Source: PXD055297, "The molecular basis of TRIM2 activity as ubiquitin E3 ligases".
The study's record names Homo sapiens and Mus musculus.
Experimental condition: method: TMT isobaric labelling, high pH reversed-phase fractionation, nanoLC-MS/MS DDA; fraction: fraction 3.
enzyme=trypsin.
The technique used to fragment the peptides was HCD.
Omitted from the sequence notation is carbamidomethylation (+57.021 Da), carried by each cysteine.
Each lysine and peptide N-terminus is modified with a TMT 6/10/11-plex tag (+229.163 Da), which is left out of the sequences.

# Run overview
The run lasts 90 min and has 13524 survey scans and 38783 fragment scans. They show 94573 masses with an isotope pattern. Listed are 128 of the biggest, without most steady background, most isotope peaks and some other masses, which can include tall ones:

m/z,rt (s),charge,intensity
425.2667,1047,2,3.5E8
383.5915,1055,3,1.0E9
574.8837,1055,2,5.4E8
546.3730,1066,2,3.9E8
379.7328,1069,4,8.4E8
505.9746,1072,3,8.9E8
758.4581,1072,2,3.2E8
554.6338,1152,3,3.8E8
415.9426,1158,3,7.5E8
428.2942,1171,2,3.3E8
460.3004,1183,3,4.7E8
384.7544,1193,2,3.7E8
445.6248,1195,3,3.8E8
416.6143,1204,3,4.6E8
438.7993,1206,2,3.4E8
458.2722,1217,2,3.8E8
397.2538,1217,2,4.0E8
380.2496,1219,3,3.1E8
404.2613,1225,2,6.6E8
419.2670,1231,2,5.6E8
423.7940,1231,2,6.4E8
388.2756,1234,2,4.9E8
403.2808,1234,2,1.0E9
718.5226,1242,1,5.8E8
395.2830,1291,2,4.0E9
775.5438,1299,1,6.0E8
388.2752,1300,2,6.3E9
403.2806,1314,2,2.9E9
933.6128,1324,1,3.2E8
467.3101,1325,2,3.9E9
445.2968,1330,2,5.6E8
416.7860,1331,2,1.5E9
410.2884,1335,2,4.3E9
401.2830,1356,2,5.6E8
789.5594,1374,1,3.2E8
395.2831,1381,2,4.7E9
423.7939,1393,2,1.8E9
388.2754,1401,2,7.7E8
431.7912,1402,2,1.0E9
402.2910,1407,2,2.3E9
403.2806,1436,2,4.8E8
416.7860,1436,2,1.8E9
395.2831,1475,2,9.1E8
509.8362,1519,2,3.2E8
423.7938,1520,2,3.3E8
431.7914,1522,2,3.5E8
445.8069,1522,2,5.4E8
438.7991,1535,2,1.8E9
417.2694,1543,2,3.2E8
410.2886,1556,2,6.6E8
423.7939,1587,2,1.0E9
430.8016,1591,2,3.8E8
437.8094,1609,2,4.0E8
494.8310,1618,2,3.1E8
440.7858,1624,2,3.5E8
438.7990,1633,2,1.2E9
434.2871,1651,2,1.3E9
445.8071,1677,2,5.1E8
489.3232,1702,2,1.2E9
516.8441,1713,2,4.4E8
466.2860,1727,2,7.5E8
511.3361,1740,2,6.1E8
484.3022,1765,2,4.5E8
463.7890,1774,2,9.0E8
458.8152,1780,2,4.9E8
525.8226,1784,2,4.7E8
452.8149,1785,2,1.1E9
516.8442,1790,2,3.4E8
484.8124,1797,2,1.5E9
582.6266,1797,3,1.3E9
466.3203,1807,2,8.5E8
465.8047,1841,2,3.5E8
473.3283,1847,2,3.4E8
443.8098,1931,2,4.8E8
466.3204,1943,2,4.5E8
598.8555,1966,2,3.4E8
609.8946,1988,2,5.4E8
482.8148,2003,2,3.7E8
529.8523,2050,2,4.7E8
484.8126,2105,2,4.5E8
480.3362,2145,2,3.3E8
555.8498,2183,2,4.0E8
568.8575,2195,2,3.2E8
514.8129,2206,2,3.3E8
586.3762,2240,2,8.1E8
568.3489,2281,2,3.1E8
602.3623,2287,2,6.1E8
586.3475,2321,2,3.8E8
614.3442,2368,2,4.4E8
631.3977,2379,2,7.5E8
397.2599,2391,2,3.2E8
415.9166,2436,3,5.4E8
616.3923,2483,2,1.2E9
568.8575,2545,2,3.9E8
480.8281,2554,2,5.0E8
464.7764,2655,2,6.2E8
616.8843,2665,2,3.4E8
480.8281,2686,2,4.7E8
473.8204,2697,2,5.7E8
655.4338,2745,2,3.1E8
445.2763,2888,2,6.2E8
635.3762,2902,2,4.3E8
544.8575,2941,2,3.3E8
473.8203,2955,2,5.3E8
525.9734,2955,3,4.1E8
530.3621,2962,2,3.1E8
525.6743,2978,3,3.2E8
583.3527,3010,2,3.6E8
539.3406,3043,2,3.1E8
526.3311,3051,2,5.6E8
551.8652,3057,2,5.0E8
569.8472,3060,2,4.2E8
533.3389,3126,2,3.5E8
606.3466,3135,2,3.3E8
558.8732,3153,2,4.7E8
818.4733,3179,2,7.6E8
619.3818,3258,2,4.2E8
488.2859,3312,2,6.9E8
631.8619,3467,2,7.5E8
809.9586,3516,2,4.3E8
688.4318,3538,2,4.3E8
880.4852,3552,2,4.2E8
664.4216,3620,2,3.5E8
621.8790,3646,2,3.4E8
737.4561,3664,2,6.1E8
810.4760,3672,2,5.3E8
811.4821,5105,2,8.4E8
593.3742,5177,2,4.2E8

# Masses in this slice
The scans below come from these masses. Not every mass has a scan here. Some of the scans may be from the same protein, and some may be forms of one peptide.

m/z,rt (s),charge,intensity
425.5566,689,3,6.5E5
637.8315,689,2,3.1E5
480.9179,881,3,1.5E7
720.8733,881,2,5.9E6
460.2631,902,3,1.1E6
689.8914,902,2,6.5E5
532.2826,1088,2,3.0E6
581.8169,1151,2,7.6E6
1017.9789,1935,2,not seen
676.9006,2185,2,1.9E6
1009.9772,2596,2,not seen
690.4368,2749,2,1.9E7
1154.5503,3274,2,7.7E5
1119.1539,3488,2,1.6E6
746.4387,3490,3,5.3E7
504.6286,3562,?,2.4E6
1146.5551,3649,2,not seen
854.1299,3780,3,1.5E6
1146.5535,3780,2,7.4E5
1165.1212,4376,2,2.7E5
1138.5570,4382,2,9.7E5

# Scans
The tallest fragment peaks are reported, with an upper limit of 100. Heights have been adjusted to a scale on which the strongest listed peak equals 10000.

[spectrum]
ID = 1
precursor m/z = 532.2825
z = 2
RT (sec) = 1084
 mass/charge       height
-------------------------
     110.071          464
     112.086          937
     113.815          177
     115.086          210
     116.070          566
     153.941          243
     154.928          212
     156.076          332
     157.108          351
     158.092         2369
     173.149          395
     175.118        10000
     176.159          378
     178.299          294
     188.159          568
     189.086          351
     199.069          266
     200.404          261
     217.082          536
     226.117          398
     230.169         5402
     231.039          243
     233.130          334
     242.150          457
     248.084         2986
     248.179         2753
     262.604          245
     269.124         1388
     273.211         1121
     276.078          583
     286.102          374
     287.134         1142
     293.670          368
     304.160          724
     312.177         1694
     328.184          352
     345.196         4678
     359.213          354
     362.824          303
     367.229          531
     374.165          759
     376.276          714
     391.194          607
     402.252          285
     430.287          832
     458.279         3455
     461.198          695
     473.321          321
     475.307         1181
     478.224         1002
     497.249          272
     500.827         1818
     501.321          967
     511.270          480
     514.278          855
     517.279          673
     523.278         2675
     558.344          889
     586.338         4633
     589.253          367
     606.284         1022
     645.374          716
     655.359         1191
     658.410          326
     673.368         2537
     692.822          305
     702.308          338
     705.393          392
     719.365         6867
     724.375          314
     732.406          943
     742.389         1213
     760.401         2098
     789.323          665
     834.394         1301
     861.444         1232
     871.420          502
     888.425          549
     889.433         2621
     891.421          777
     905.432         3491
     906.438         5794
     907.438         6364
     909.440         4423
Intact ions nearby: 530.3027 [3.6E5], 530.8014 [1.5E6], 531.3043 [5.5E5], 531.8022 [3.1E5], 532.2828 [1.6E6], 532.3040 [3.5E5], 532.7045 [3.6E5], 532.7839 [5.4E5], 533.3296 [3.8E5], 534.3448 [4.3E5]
Likeliest peptide: DLQSSER 99%
Fragment ions:
112.086,Imm-R-NH3
157.108,y1-H2O
158.092,y1-NH3
175.118,y1
189.086,internal-SE-CO
199.069,internal-SE-H2O
217.082,internal-SE
230.169,whole tag
242.150,internal-LQ
287.134,y2-NH3
304.160,y2
345.196,b1
374.165,y3-NH3
391.194,y3
430.287,a2
458.279,b2
461.198,y4-NH3
478.224,y4
523.278,precursor-H2O²⁺
558.344,a3
586.338,b3
589.253,y5-NH3
606.284,y5
645.374,a4
655.359,b4-H2O
673.368,b4
719.365,y6
732.406,a5
742.389,b5-H2O
760.401,b5

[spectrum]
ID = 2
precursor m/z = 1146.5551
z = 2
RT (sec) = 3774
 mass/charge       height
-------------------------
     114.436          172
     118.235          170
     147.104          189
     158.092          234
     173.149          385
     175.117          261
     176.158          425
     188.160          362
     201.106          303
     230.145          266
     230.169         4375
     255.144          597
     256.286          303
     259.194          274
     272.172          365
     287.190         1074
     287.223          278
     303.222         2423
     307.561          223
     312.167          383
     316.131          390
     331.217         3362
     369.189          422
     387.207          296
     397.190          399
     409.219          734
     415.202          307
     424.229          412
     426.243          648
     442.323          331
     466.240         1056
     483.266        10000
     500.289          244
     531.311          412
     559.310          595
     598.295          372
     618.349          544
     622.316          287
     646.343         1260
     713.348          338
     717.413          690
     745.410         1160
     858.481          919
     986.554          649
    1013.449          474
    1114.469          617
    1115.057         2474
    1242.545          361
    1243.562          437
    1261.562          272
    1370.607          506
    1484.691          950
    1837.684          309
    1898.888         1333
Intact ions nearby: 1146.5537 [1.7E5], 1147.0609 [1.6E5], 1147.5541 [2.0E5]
Likeliest peptide: TPMSVLQQTGGSM[Oxidation]MDGPGPR 70% / TPMSVLQQTGGSMM[Oxidation]DGPGPR 30%
Fragment ions (first sequence):
158.092,y1-NH3
175.117,y1
230.169,whole tag
255.144,y2-NH3
272.172,y2
303.222,a1
312.167,y3-NH3
316.131,internal-PMS
331.217,b1
409.219,y4-NH3
415.202,internal-PMSV
426.243,y4
466.240,y5-NH3
483.266,y5
531.311,a3
559.310,b3
598.295,y6
618.349,a4
646.343,b4
717.413,a5
745.410,b5
986.554,b7
1013.449,y11-CH4SO
1242.545,y13-CH4SO
1370.607,y14-CH4SO

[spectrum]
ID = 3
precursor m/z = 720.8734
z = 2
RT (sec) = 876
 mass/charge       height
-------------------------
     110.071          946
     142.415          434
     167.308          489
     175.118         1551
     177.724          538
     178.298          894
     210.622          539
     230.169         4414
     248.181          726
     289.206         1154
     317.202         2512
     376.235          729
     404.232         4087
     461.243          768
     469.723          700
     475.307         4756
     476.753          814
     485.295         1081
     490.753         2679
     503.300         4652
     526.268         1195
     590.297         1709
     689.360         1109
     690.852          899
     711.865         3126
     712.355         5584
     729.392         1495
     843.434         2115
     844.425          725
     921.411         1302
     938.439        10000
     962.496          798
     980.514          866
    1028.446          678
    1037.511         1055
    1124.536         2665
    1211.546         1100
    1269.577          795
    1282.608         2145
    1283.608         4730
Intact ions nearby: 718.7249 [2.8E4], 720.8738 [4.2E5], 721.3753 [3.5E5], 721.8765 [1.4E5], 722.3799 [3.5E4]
Likeliest peptide: SSVPENHAQSR 99%
Fragment ions:
110.071,Imm-H
175.118,y1
230.169,whole tag
289.206,a1
317.202,b1
376.235,a2
404.232,b2
461.243,y4
469.723,y8²⁺
475.307,a3
485.295,b3-H2O
490.753,b7²⁺
503.300,b3
526.268,b8²⁺
590.297,b9²⁺
711.865,precursor-H2O²⁺
712.355,y6
729.392,b5
843.434,b6
921.411,y8-NH3
938.439,y8
962.496,b7-H2O
1037.511,y9
1124.536,y10

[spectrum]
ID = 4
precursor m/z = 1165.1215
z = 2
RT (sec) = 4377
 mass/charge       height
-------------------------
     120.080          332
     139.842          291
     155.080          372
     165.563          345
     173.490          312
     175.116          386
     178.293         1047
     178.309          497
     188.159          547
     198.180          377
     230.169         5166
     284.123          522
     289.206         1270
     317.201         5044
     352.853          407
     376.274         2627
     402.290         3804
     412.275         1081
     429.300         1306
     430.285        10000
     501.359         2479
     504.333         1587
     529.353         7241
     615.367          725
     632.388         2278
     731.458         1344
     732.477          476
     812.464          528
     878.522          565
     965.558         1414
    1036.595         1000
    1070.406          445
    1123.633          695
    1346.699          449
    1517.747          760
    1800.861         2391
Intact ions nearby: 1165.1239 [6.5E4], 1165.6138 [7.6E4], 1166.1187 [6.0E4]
Likeliest peptide: SIVPGESCFSASFVQQK 99%
Fragment ions:
120.080,Imm-F
155.080,internal-PG
230.169,whole tag
284.123,internal-PGE
289.206,a1
317.201,b1
376.274,y1
402.290,a2
412.275,b2-H2O
430.285,b2
501.359,a3
504.333,y2
529.353,b3
615.367,y3-NH3
632.388,y3
731.458,y4
812.464,b6
878.522,y5
965.558,y6
1036.595,y7
1123.633,y8
1517.747,y11
1800.861,y14

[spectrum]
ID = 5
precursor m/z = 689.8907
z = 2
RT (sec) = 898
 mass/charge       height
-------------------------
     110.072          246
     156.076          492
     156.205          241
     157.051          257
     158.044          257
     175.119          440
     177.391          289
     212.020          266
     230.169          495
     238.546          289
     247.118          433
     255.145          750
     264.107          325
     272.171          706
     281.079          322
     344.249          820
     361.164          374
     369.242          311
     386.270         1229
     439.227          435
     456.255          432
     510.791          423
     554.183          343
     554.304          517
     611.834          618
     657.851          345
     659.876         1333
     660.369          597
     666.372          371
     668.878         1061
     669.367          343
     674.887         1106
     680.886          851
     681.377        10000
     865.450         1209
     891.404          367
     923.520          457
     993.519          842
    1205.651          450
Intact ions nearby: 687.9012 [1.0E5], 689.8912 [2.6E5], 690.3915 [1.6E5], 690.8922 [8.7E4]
Likeliest peptide: RQPSPQPSPR 99%
Fragment ions:
175.119,y1
230.169,whole tag
255.145,y2-NH3
272.171,y2
386.270,b1
439.227,y4-NH3
456.255,y4
510.791,b7²⁺
554.304,b8²⁺
680.886,precursor-H2O²⁺
865.450,y8
923.520,b6

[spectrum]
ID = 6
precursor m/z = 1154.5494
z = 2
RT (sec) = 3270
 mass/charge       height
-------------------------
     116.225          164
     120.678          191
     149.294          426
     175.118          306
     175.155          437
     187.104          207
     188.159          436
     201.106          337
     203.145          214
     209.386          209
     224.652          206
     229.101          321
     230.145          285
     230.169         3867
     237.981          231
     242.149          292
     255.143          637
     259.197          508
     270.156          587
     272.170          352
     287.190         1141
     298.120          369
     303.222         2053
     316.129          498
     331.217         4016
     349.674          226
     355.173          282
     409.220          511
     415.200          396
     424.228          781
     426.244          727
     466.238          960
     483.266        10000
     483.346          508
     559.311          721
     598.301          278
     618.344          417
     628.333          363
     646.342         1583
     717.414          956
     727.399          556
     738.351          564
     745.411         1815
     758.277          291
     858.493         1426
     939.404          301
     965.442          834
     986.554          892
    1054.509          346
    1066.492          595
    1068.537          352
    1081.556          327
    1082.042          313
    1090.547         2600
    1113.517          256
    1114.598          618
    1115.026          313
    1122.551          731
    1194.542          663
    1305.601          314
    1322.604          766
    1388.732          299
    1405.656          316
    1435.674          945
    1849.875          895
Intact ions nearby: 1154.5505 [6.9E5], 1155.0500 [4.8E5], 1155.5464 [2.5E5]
Likeliest peptide: TPMSVLQQTGGSM[Oxidation]M[Oxidation]DGPGPR 99%
Fragment ions:
175.118,y1
201.106,internal-PM-CO
229.101,internal-PM
230.169,whole tag
242.149,internal-LQ
255.143,y2-NH3
272.170,y2
298.120,internal-PMS-H2O
303.222,a1
316.129,internal-PMS
331.217,b1
409.220,y4-NH3
415.200,internal-PMSV
426.244,y4
466.238,y5-NH3
483.266,y5
559.311,b3
598.301,y6
618.344,a4
628.333,b4-H2O
646.342,b4
717.414,a5
727.399,b5-H2O
745.411,b5
858.493,b6
986.554,b7
1114.598,b8
1122.551,precursor-CH4SO²⁺

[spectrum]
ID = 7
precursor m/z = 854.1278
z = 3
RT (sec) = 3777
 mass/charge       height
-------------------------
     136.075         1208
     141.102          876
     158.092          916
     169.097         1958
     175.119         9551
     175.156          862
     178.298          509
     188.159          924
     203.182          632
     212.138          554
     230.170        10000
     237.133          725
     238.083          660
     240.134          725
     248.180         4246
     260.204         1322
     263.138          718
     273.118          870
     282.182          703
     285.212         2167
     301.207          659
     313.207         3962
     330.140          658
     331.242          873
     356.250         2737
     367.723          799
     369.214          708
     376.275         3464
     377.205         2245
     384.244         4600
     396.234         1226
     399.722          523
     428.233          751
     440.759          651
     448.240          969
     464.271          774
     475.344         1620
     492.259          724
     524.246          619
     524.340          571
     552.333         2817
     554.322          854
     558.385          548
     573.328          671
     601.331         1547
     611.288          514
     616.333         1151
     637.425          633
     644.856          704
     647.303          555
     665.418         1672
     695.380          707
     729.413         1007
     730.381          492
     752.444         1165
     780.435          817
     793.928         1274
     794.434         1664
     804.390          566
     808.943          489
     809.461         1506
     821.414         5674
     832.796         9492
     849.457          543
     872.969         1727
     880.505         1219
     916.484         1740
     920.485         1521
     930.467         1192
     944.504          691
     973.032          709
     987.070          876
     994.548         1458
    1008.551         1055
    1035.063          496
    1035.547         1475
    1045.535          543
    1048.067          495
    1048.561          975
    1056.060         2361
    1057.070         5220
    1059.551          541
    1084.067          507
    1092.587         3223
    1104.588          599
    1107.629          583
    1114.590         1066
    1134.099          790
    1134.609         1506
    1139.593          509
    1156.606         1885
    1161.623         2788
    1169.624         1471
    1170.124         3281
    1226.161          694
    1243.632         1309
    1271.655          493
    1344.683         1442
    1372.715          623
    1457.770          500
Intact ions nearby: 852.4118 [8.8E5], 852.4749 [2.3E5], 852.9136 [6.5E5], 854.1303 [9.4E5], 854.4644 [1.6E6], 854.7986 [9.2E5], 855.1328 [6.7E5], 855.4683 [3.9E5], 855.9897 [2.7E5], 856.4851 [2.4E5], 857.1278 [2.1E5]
Likeliest peptide: M[Oxidation]APALSGANLTSPR[Dimethyl]VPLSAYDR 75% / another sequence or form 25%
Fragment ions:
136.075,Imm-Y
158.092,y1-NH3
175.119,y1
230.170,whole tag
240.134,internal-APA
273.118,y2-NH3
282.182,internal-PAL
330.140,internal-SGAN
369.214,internal-PALS
377.205,b1
384.244,b2-CH4SO
448.240,b2
524.246,y4
552.333,b4-CH4SO
601.331,y10²⁺
611.288,y5
616.333,b4
644.856,y11²⁺
647.303,internal-PLSAYD
665.418,b5-CH4SO
695.380,y12²⁺
729.413,b5
752.444,b6-CH4SO
804.390,y7-NH3
808.943,y14²⁺
821.414,y7
832.796,precursor-CH4SO³⁺
872.969,y16²⁺
880.505,b8-CH4SO
916.484,y17²⁺
920.485,y8
944.504,b8
973.032,y18²⁺
994.548,b9-CH4SO
1008.551,y19²⁺
1048.067,y20-H2O²⁺
1048.561,y20-NH3²⁺
1057.070,y20²⁺
1084.067,y21-NH3²⁺
1092.587,y21²⁺
1107.629,b10-CH4SO
1271.655,y11-NH3
1372.715,y12-NH3

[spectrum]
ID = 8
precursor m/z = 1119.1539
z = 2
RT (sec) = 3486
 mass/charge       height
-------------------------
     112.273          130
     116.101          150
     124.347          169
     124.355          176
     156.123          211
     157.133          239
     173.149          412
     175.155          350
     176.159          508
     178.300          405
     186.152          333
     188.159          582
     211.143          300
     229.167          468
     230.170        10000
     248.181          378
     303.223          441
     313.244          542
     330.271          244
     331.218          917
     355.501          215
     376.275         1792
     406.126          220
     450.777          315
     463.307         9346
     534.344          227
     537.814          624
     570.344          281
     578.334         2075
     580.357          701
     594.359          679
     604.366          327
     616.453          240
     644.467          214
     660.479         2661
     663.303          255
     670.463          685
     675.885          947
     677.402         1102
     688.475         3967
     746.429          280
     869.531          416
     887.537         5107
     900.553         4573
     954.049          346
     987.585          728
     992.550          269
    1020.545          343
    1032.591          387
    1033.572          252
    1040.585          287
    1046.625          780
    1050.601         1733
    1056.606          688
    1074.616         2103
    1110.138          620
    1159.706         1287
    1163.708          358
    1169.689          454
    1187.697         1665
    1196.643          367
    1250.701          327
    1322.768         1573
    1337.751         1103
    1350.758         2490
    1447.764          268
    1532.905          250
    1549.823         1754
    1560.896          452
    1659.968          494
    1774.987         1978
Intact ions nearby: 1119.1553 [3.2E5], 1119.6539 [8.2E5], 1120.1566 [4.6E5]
Likeliest peptide: TKPDSSIYPLVDSK 99%
Fragment ions:
211.143,internal-PL
230.170,whole tag
303.223,a1
331.218,b1
376.275,y1
463.307,y2
570.344,internal-KPD
578.334,y3
594.359,b7²⁺
660.479,a2
670.463,b2-H2O
675.885,b8²⁺
677.402,y4
688.475,b2
869.531,y6-H2O
887.537,y6
900.553,b4
954.049,y13²⁺
987.585,b5
1032.591,y7-H2O
1033.572,y7-NH3
1046.625,a6
1050.601,y7
1056.606,b6-H2O
1074.616,b6
1110.138,precursor-H2O²⁺
1159.706,a7
1169.689,b7-H2O
1187.697,b7
1322.768,a8
1337.751,y10
1350.758,b8
1532.905,a10
1549.823,y12
1560.896,b10
1659.968,b11
1774.987,b12

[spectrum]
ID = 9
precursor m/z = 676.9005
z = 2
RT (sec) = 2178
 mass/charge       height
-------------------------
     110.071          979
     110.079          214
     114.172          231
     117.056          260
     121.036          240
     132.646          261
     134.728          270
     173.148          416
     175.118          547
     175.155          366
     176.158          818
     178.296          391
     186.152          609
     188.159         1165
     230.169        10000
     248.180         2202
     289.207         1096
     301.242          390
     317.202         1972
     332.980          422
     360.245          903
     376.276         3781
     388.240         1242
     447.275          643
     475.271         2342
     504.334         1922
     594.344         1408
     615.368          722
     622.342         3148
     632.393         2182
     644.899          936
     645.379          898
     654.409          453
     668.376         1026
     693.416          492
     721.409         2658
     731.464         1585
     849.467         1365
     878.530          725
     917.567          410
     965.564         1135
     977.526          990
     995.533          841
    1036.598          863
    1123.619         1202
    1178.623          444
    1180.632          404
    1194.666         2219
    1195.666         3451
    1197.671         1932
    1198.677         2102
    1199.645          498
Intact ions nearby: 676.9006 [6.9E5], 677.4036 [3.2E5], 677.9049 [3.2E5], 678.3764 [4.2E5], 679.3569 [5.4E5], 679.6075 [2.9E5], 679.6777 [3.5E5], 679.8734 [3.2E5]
Compared with scan 4, this peptide measures about 976.44 Da lighter. Shared peaks include that scan's b1, y1, y2, y3, y4, y5, y6 and y7.
Likeliest peptide: SASFVQQK 99%
Fragment ions:
230.169,whole tag
289.207,a1
317.202,b1
360.245,a2
376.276,y1
388.240,b2
447.275,a3
475.271,b3
504.334,y2
594.344,a4
615.368,y3-NH3
622.342,b4
632.393,y3
693.416,a5
721.409,b5
731.464,y4
849.467,b6
878.530,y5
965.564,y6
977.526,b7
1036.598,y7

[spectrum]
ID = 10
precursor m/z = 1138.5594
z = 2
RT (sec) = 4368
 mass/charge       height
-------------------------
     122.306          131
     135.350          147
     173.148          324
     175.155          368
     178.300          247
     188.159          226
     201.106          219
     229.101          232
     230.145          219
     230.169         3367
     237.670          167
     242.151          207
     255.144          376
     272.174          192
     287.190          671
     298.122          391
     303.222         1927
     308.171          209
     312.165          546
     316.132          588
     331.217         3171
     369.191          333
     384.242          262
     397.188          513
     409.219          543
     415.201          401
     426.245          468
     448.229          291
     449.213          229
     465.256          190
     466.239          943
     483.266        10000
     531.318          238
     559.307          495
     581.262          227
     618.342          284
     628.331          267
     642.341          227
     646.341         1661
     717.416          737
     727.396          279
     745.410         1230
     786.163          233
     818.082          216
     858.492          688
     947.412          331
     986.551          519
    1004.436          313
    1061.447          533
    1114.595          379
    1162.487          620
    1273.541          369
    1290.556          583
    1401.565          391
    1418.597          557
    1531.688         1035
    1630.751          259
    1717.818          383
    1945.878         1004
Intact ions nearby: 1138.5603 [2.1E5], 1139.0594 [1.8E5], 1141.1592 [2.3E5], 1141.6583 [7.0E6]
Compared with scan 6, this peptide measures about 31.98 Da lighter. Recurring here: that scan's b4, b5, b6, b7, b8, y2, y4 and y5.
Likeliest peptide: TPMSVLQQTGGSMMDGPGPR 99%
Fragment ions:
201.106,internal-PM-CO
229.101,internal-PM
230.169,whole tag
242.151,internal-LQ
255.144,y2-NH3
272.174,y2
298.122,internal-PMS-H2O
303.222,a1
312.165,y3-NH3
316.132,internal-PMS
331.217,b1
409.219,y4-NH3
415.201,internal-PMSV
426.245,y4
466.239,y5-NH3
483.266,y5
531.318,a3
559.307,b3
581.262,y6-NH3
618.342,a4
628.331,b4-H2O
646.341,b4
717.416,a5
727.396,b5-H2O
745.410,b5
858.492,b6
947.412,y9
986.551,b7
1004.436,y10
1061.447,y11
1114.595,b8
1162.487,y12
1273.541,y13-NH3
1290.556,y13
1401.565,y14-NH3
1418.597,y14
1531.688,y15
1630.751,y16
1717.818,y17
1945.878,y19

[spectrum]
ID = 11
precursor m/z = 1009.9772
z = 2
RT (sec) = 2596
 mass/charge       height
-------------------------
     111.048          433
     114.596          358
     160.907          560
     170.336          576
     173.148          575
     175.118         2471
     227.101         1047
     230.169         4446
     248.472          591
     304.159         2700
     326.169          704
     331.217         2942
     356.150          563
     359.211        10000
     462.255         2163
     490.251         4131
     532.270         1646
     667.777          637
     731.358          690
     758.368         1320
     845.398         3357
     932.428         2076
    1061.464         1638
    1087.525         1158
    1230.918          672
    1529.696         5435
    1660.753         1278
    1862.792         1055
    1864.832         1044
Likeliest peptide: EMPGSNIESSPEVEER 99%
Fragment ions:
175.118,y1
227.101,internal-PE
230.169,whole tag
304.159,y2
326.169,internal-PEV
331.217,a1
359.211,b1
462.255,a2
490.251,b2
532.270,y4
731.358,b5
758.368,y6
845.398,b6
932.428,y8
1061.464,y9
1087.525,b8
1529.696,y14
1660.753,y15

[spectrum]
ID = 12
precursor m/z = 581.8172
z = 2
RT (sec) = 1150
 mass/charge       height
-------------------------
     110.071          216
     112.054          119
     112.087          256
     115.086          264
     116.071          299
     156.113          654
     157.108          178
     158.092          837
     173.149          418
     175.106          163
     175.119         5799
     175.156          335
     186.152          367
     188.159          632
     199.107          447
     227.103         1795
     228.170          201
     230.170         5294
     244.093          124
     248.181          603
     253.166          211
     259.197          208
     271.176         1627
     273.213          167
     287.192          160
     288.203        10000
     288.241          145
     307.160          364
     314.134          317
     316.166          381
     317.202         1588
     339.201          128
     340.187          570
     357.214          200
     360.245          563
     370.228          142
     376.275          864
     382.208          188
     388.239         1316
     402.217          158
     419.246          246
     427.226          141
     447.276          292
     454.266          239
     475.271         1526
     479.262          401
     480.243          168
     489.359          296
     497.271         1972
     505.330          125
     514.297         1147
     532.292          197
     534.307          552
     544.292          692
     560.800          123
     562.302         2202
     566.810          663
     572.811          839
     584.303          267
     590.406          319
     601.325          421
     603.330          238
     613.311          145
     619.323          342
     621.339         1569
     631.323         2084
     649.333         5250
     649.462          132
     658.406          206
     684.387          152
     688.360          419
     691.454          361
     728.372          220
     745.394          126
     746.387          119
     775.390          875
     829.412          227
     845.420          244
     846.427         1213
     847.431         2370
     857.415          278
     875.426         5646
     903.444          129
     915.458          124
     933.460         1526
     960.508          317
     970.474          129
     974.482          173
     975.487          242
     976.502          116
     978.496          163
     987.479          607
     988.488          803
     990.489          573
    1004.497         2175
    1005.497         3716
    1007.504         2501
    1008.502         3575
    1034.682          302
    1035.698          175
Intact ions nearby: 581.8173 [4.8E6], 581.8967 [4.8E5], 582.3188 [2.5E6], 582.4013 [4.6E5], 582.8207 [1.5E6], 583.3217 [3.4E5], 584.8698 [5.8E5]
Likeliest peptide: SASSSPEIR 99%
Fragment ions:
112.087,Imm-R-NH3
157.108,y1-H2O
158.092,y1-NH3
175.119,y1
199.107,internal-PE-CO
227.103,internal-PE
230.170,whole tag
271.176,y2-NH3
288.203,y2
314.134,internal-SPE
317.202,b1
340.187,internal-PEI
360.245,a2
370.228,b2-H2O
388.239,b2
447.276,a3
475.271,b3
497.271,y4-NH3
514.297,y4
534.307,a4
544.292,b4-H2O
562.302,b4
572.811,precursor-H2O²⁺
584.303,y5-NH3
601.325,y5
621.339,a5
631.323,b5-H2O
649.333,b5
688.360,y6
728.372,b6-H2O
746.387,b6
775.390,y7
846.427,y8
847.431,a7
857.415,b7-H2O
875.426,b7

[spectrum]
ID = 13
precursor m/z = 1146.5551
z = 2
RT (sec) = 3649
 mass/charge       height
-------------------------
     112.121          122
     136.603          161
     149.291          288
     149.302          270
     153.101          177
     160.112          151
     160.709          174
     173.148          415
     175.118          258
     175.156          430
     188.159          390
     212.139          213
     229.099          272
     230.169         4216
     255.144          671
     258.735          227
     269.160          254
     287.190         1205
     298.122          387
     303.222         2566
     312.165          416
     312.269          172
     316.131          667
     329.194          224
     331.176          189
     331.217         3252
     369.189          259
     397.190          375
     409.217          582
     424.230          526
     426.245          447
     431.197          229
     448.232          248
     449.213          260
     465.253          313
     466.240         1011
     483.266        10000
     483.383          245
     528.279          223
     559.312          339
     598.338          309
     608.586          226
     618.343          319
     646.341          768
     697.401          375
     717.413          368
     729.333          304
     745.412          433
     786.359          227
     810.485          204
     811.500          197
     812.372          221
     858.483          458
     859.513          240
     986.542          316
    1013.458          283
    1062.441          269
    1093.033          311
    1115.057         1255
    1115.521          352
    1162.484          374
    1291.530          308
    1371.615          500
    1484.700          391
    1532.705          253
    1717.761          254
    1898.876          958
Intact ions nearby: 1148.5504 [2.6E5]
Relative to scan 6, this peptide measures about 15.99 Da lighter. Shared peaks include that scan's b3, b4, b5, b6, b7, y1, y4 and y5.
Likeliest peptide: TPMSVLQQTGGSM[Oxidation]MDGPGPR 98%
Fragment ions:
175.118,y1
229.099,internal-PM
230.169,whole tag
255.144,y2-NH3
298.122,internal-PMS-H2O
303.222,a1
312.165,y3-NH3
316.131,internal-PMS
329.194,y3
331.217,b1
409.217,y4-NH3
426.245,y4
466.240,y5-NH3
483.266,y5
528.279,internal-PMSVL
559.312,b3
618.343,a4
646.341,b4
717.413,a5
729.333,y7
745.412,b5
812.372,y8-CH4SO
858.483,b6
986.542,b7

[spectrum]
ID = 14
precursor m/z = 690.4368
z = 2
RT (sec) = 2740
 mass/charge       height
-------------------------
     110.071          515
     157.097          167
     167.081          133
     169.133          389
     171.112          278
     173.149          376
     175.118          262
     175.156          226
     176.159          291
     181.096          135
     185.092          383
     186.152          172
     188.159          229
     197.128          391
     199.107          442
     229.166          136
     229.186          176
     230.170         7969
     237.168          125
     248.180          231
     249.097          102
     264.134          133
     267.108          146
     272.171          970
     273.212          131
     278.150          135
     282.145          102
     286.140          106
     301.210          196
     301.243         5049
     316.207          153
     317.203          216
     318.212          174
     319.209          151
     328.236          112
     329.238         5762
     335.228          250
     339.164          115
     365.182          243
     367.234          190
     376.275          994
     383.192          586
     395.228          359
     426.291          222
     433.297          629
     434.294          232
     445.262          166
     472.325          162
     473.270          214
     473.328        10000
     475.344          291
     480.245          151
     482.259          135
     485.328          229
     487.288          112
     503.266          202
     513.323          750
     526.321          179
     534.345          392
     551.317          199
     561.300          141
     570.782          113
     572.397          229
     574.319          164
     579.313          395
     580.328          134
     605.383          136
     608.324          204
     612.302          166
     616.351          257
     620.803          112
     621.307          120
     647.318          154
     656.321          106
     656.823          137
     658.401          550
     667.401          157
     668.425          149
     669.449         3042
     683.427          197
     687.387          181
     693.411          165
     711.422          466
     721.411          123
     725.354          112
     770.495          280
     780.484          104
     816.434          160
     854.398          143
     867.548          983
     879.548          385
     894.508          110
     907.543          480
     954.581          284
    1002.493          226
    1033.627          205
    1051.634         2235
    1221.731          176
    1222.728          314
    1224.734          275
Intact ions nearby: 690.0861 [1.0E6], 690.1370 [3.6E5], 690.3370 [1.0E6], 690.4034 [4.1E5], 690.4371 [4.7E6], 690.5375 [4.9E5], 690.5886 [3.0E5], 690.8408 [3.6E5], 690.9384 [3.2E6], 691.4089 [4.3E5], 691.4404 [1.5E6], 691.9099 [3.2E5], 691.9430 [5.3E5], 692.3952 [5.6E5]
Likeliest peptide: VPSPTPVPK 99%
Fragment ions:
157.097,internal-PS-CO
167.081,internal-PS-H2O
169.133,internal-PV-CO
171.112,internal-PT-CO
181.096,internal-PT-H2O
185.092,internal-PS
197.128,internal-PV
199.107,internal-PT
230.170,whole tag
264.134,internal-PSP-H2O
282.145,internal-PSP
286.140,internal-SPT
301.243,a1
329.238,b1
335.228,y4²⁺
376.275,y1
383.192,internal-PSPT
395.228,internal-PTPV
426.291,b2
473.328,y2
480.245,internal-PSPTP
485.328,a3
513.323,b3
526.321,y8²⁺
572.397,y3
579.313,internal-PSPTPV
669.449,y4
683.427,a5
693.411,b5-H2O
711.422,b5
770.495,y5
867.548,y6
879.548,a7
907.543,b7
954.581,y7
1033.627,y8-H2O
1051.634,y8

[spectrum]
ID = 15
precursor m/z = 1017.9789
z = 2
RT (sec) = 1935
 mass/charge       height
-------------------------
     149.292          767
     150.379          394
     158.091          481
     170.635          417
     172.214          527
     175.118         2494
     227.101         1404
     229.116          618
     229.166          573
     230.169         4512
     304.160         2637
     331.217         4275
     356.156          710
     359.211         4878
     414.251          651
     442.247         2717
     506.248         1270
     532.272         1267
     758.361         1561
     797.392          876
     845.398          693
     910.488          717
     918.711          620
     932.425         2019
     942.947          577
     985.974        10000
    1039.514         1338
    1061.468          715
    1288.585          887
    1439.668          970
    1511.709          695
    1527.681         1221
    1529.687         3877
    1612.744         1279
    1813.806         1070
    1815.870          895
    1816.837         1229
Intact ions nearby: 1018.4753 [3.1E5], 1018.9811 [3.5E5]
Compared with scan 11, the neutral mass is about 16.00 Da heavier. Shared peaks include scan 11's b1, y1, y2, y4, y6, y8, y9 and y14. Shifted by that mass: scan 11's b2 to 506.248.
Likeliest peptide: EM[Oxidation]PGSNIESSPEVEER 99%
Fragment ions:
158.091,y1-NH3
175.118,y1
227.101,internal-PE
229.116,internal-EV
230.169,whole tag
304.160,y2
331.217,a1
356.156,internal-PGSN
359.211,b1
442.247,b2-CH4SO
506.248,b2
532.272,y4
758.361,y6
797.392,b6-CH4SO
845.398,y7
932.425,y8
985.974,precursor-CH4SO²⁺
1039.514,b8-CH4SO
1061.468,y9
1288.585,y11
1439.668,b12-CH4SO
1511.709,y14-H2O
1529.687,y14
1612.744,y15-CH4SO

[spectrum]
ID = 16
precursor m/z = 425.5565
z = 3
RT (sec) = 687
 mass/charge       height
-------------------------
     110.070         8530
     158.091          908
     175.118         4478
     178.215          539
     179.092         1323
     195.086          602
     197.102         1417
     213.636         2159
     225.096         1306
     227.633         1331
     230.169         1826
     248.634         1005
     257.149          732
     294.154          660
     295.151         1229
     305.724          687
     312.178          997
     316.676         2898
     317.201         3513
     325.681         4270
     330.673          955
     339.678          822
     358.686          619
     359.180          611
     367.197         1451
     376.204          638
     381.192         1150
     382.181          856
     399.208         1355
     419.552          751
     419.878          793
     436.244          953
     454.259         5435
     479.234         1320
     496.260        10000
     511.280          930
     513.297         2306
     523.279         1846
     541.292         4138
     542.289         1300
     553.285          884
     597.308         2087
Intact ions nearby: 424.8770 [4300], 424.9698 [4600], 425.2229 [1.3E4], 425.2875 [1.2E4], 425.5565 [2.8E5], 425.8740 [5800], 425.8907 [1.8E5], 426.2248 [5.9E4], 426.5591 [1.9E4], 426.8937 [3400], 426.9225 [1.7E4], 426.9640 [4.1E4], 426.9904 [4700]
Likeliest peptide: SHSHTPSHR 99%
Fragment ions:
110.070,Imm-H
158.091,y1-NH3
175.118,y1
197.102,internal-HS-CO
225.096,internal-HS
227.633,b2²⁺
230.169,whole tag
248.634,y4²⁺
295.151,y2-NH3
312.178,y2
317.201,b1
330.673,b4-H2O²⁺
339.678,b4²⁺
382.181,y3-NH3
399.208,y3
419.552,precursor-H2O³⁺
419.878,precursor-NH3³⁺
436.244,b2-H2O
454.259,b2
479.234,y4-NH3
496.260,y4
513.297,a3
523.279,b3-H2O
541.292,b3
597.308,y5

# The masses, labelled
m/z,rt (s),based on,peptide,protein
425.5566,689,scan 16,SHSHTPSHR,Srrm2
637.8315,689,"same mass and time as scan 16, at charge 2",SHSHTPSHR,Srrm2
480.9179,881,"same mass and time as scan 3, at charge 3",SSVPENHAQSR,Srrm2
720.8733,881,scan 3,SSVPENHAQSR,Srrm2
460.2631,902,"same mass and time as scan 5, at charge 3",RQPSPQPSPR,Srrm2
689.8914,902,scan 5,RQPSPQPSPR,Srrm2
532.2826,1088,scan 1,DLQSSER,Srrm2
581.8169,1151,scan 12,SASSSPEIR,Srrm2
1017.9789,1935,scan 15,EM[Oxidation]PGSNIESSPEVEER,Srrm2
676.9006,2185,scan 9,SASFVQQK,Srrm2
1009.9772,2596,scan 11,EMPGSNIESSPEVEER,Srrm2
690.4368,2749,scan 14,VPSPTPVPK,Srrm2
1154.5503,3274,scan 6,TPMSVLQQTGGSM[Oxidation]M[Oxidation]DGPGPR,Srrm2
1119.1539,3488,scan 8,TKPDSSIYPLVDSK,Srrm2
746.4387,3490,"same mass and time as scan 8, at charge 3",TKPDSSIYPLVDSK,Srrm2
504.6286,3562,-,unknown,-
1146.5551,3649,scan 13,TPMSVLQQTGGSM[Oxidation]MDGPGPR,Srrm2
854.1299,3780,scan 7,M[Oxidation]APALSGANLTSPR[Dimethyl]VPLSAYDR (uncertain),"Srrm2, if the peptide is right"
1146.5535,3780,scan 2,TPMSVLQQTGGSM[Oxidation]MDGPGPR (site uncertain),Srrm2
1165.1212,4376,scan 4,SIVPGESCFSASFVQQK,Srrm2
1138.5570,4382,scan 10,TPMSVLQQTGGSMMDGPGPR,Srrm2

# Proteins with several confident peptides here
- Scans 1, 2, 3, 4, 5, 6, 8, 9, 10, 11, 12, 13, 14, 15 and 16: 11 peptides of Serine/arginine repetitive matrix protein 2 (Srrm2, Q8BTI8). These scans cover residues 470-478, 1011-1027, 1103-1116, 1221-1236, 1665-1673, 2096-2115, 2122-2132, 2533-2541 and 2653-2669 of its 2703 residues. Scan 7 may belong here too.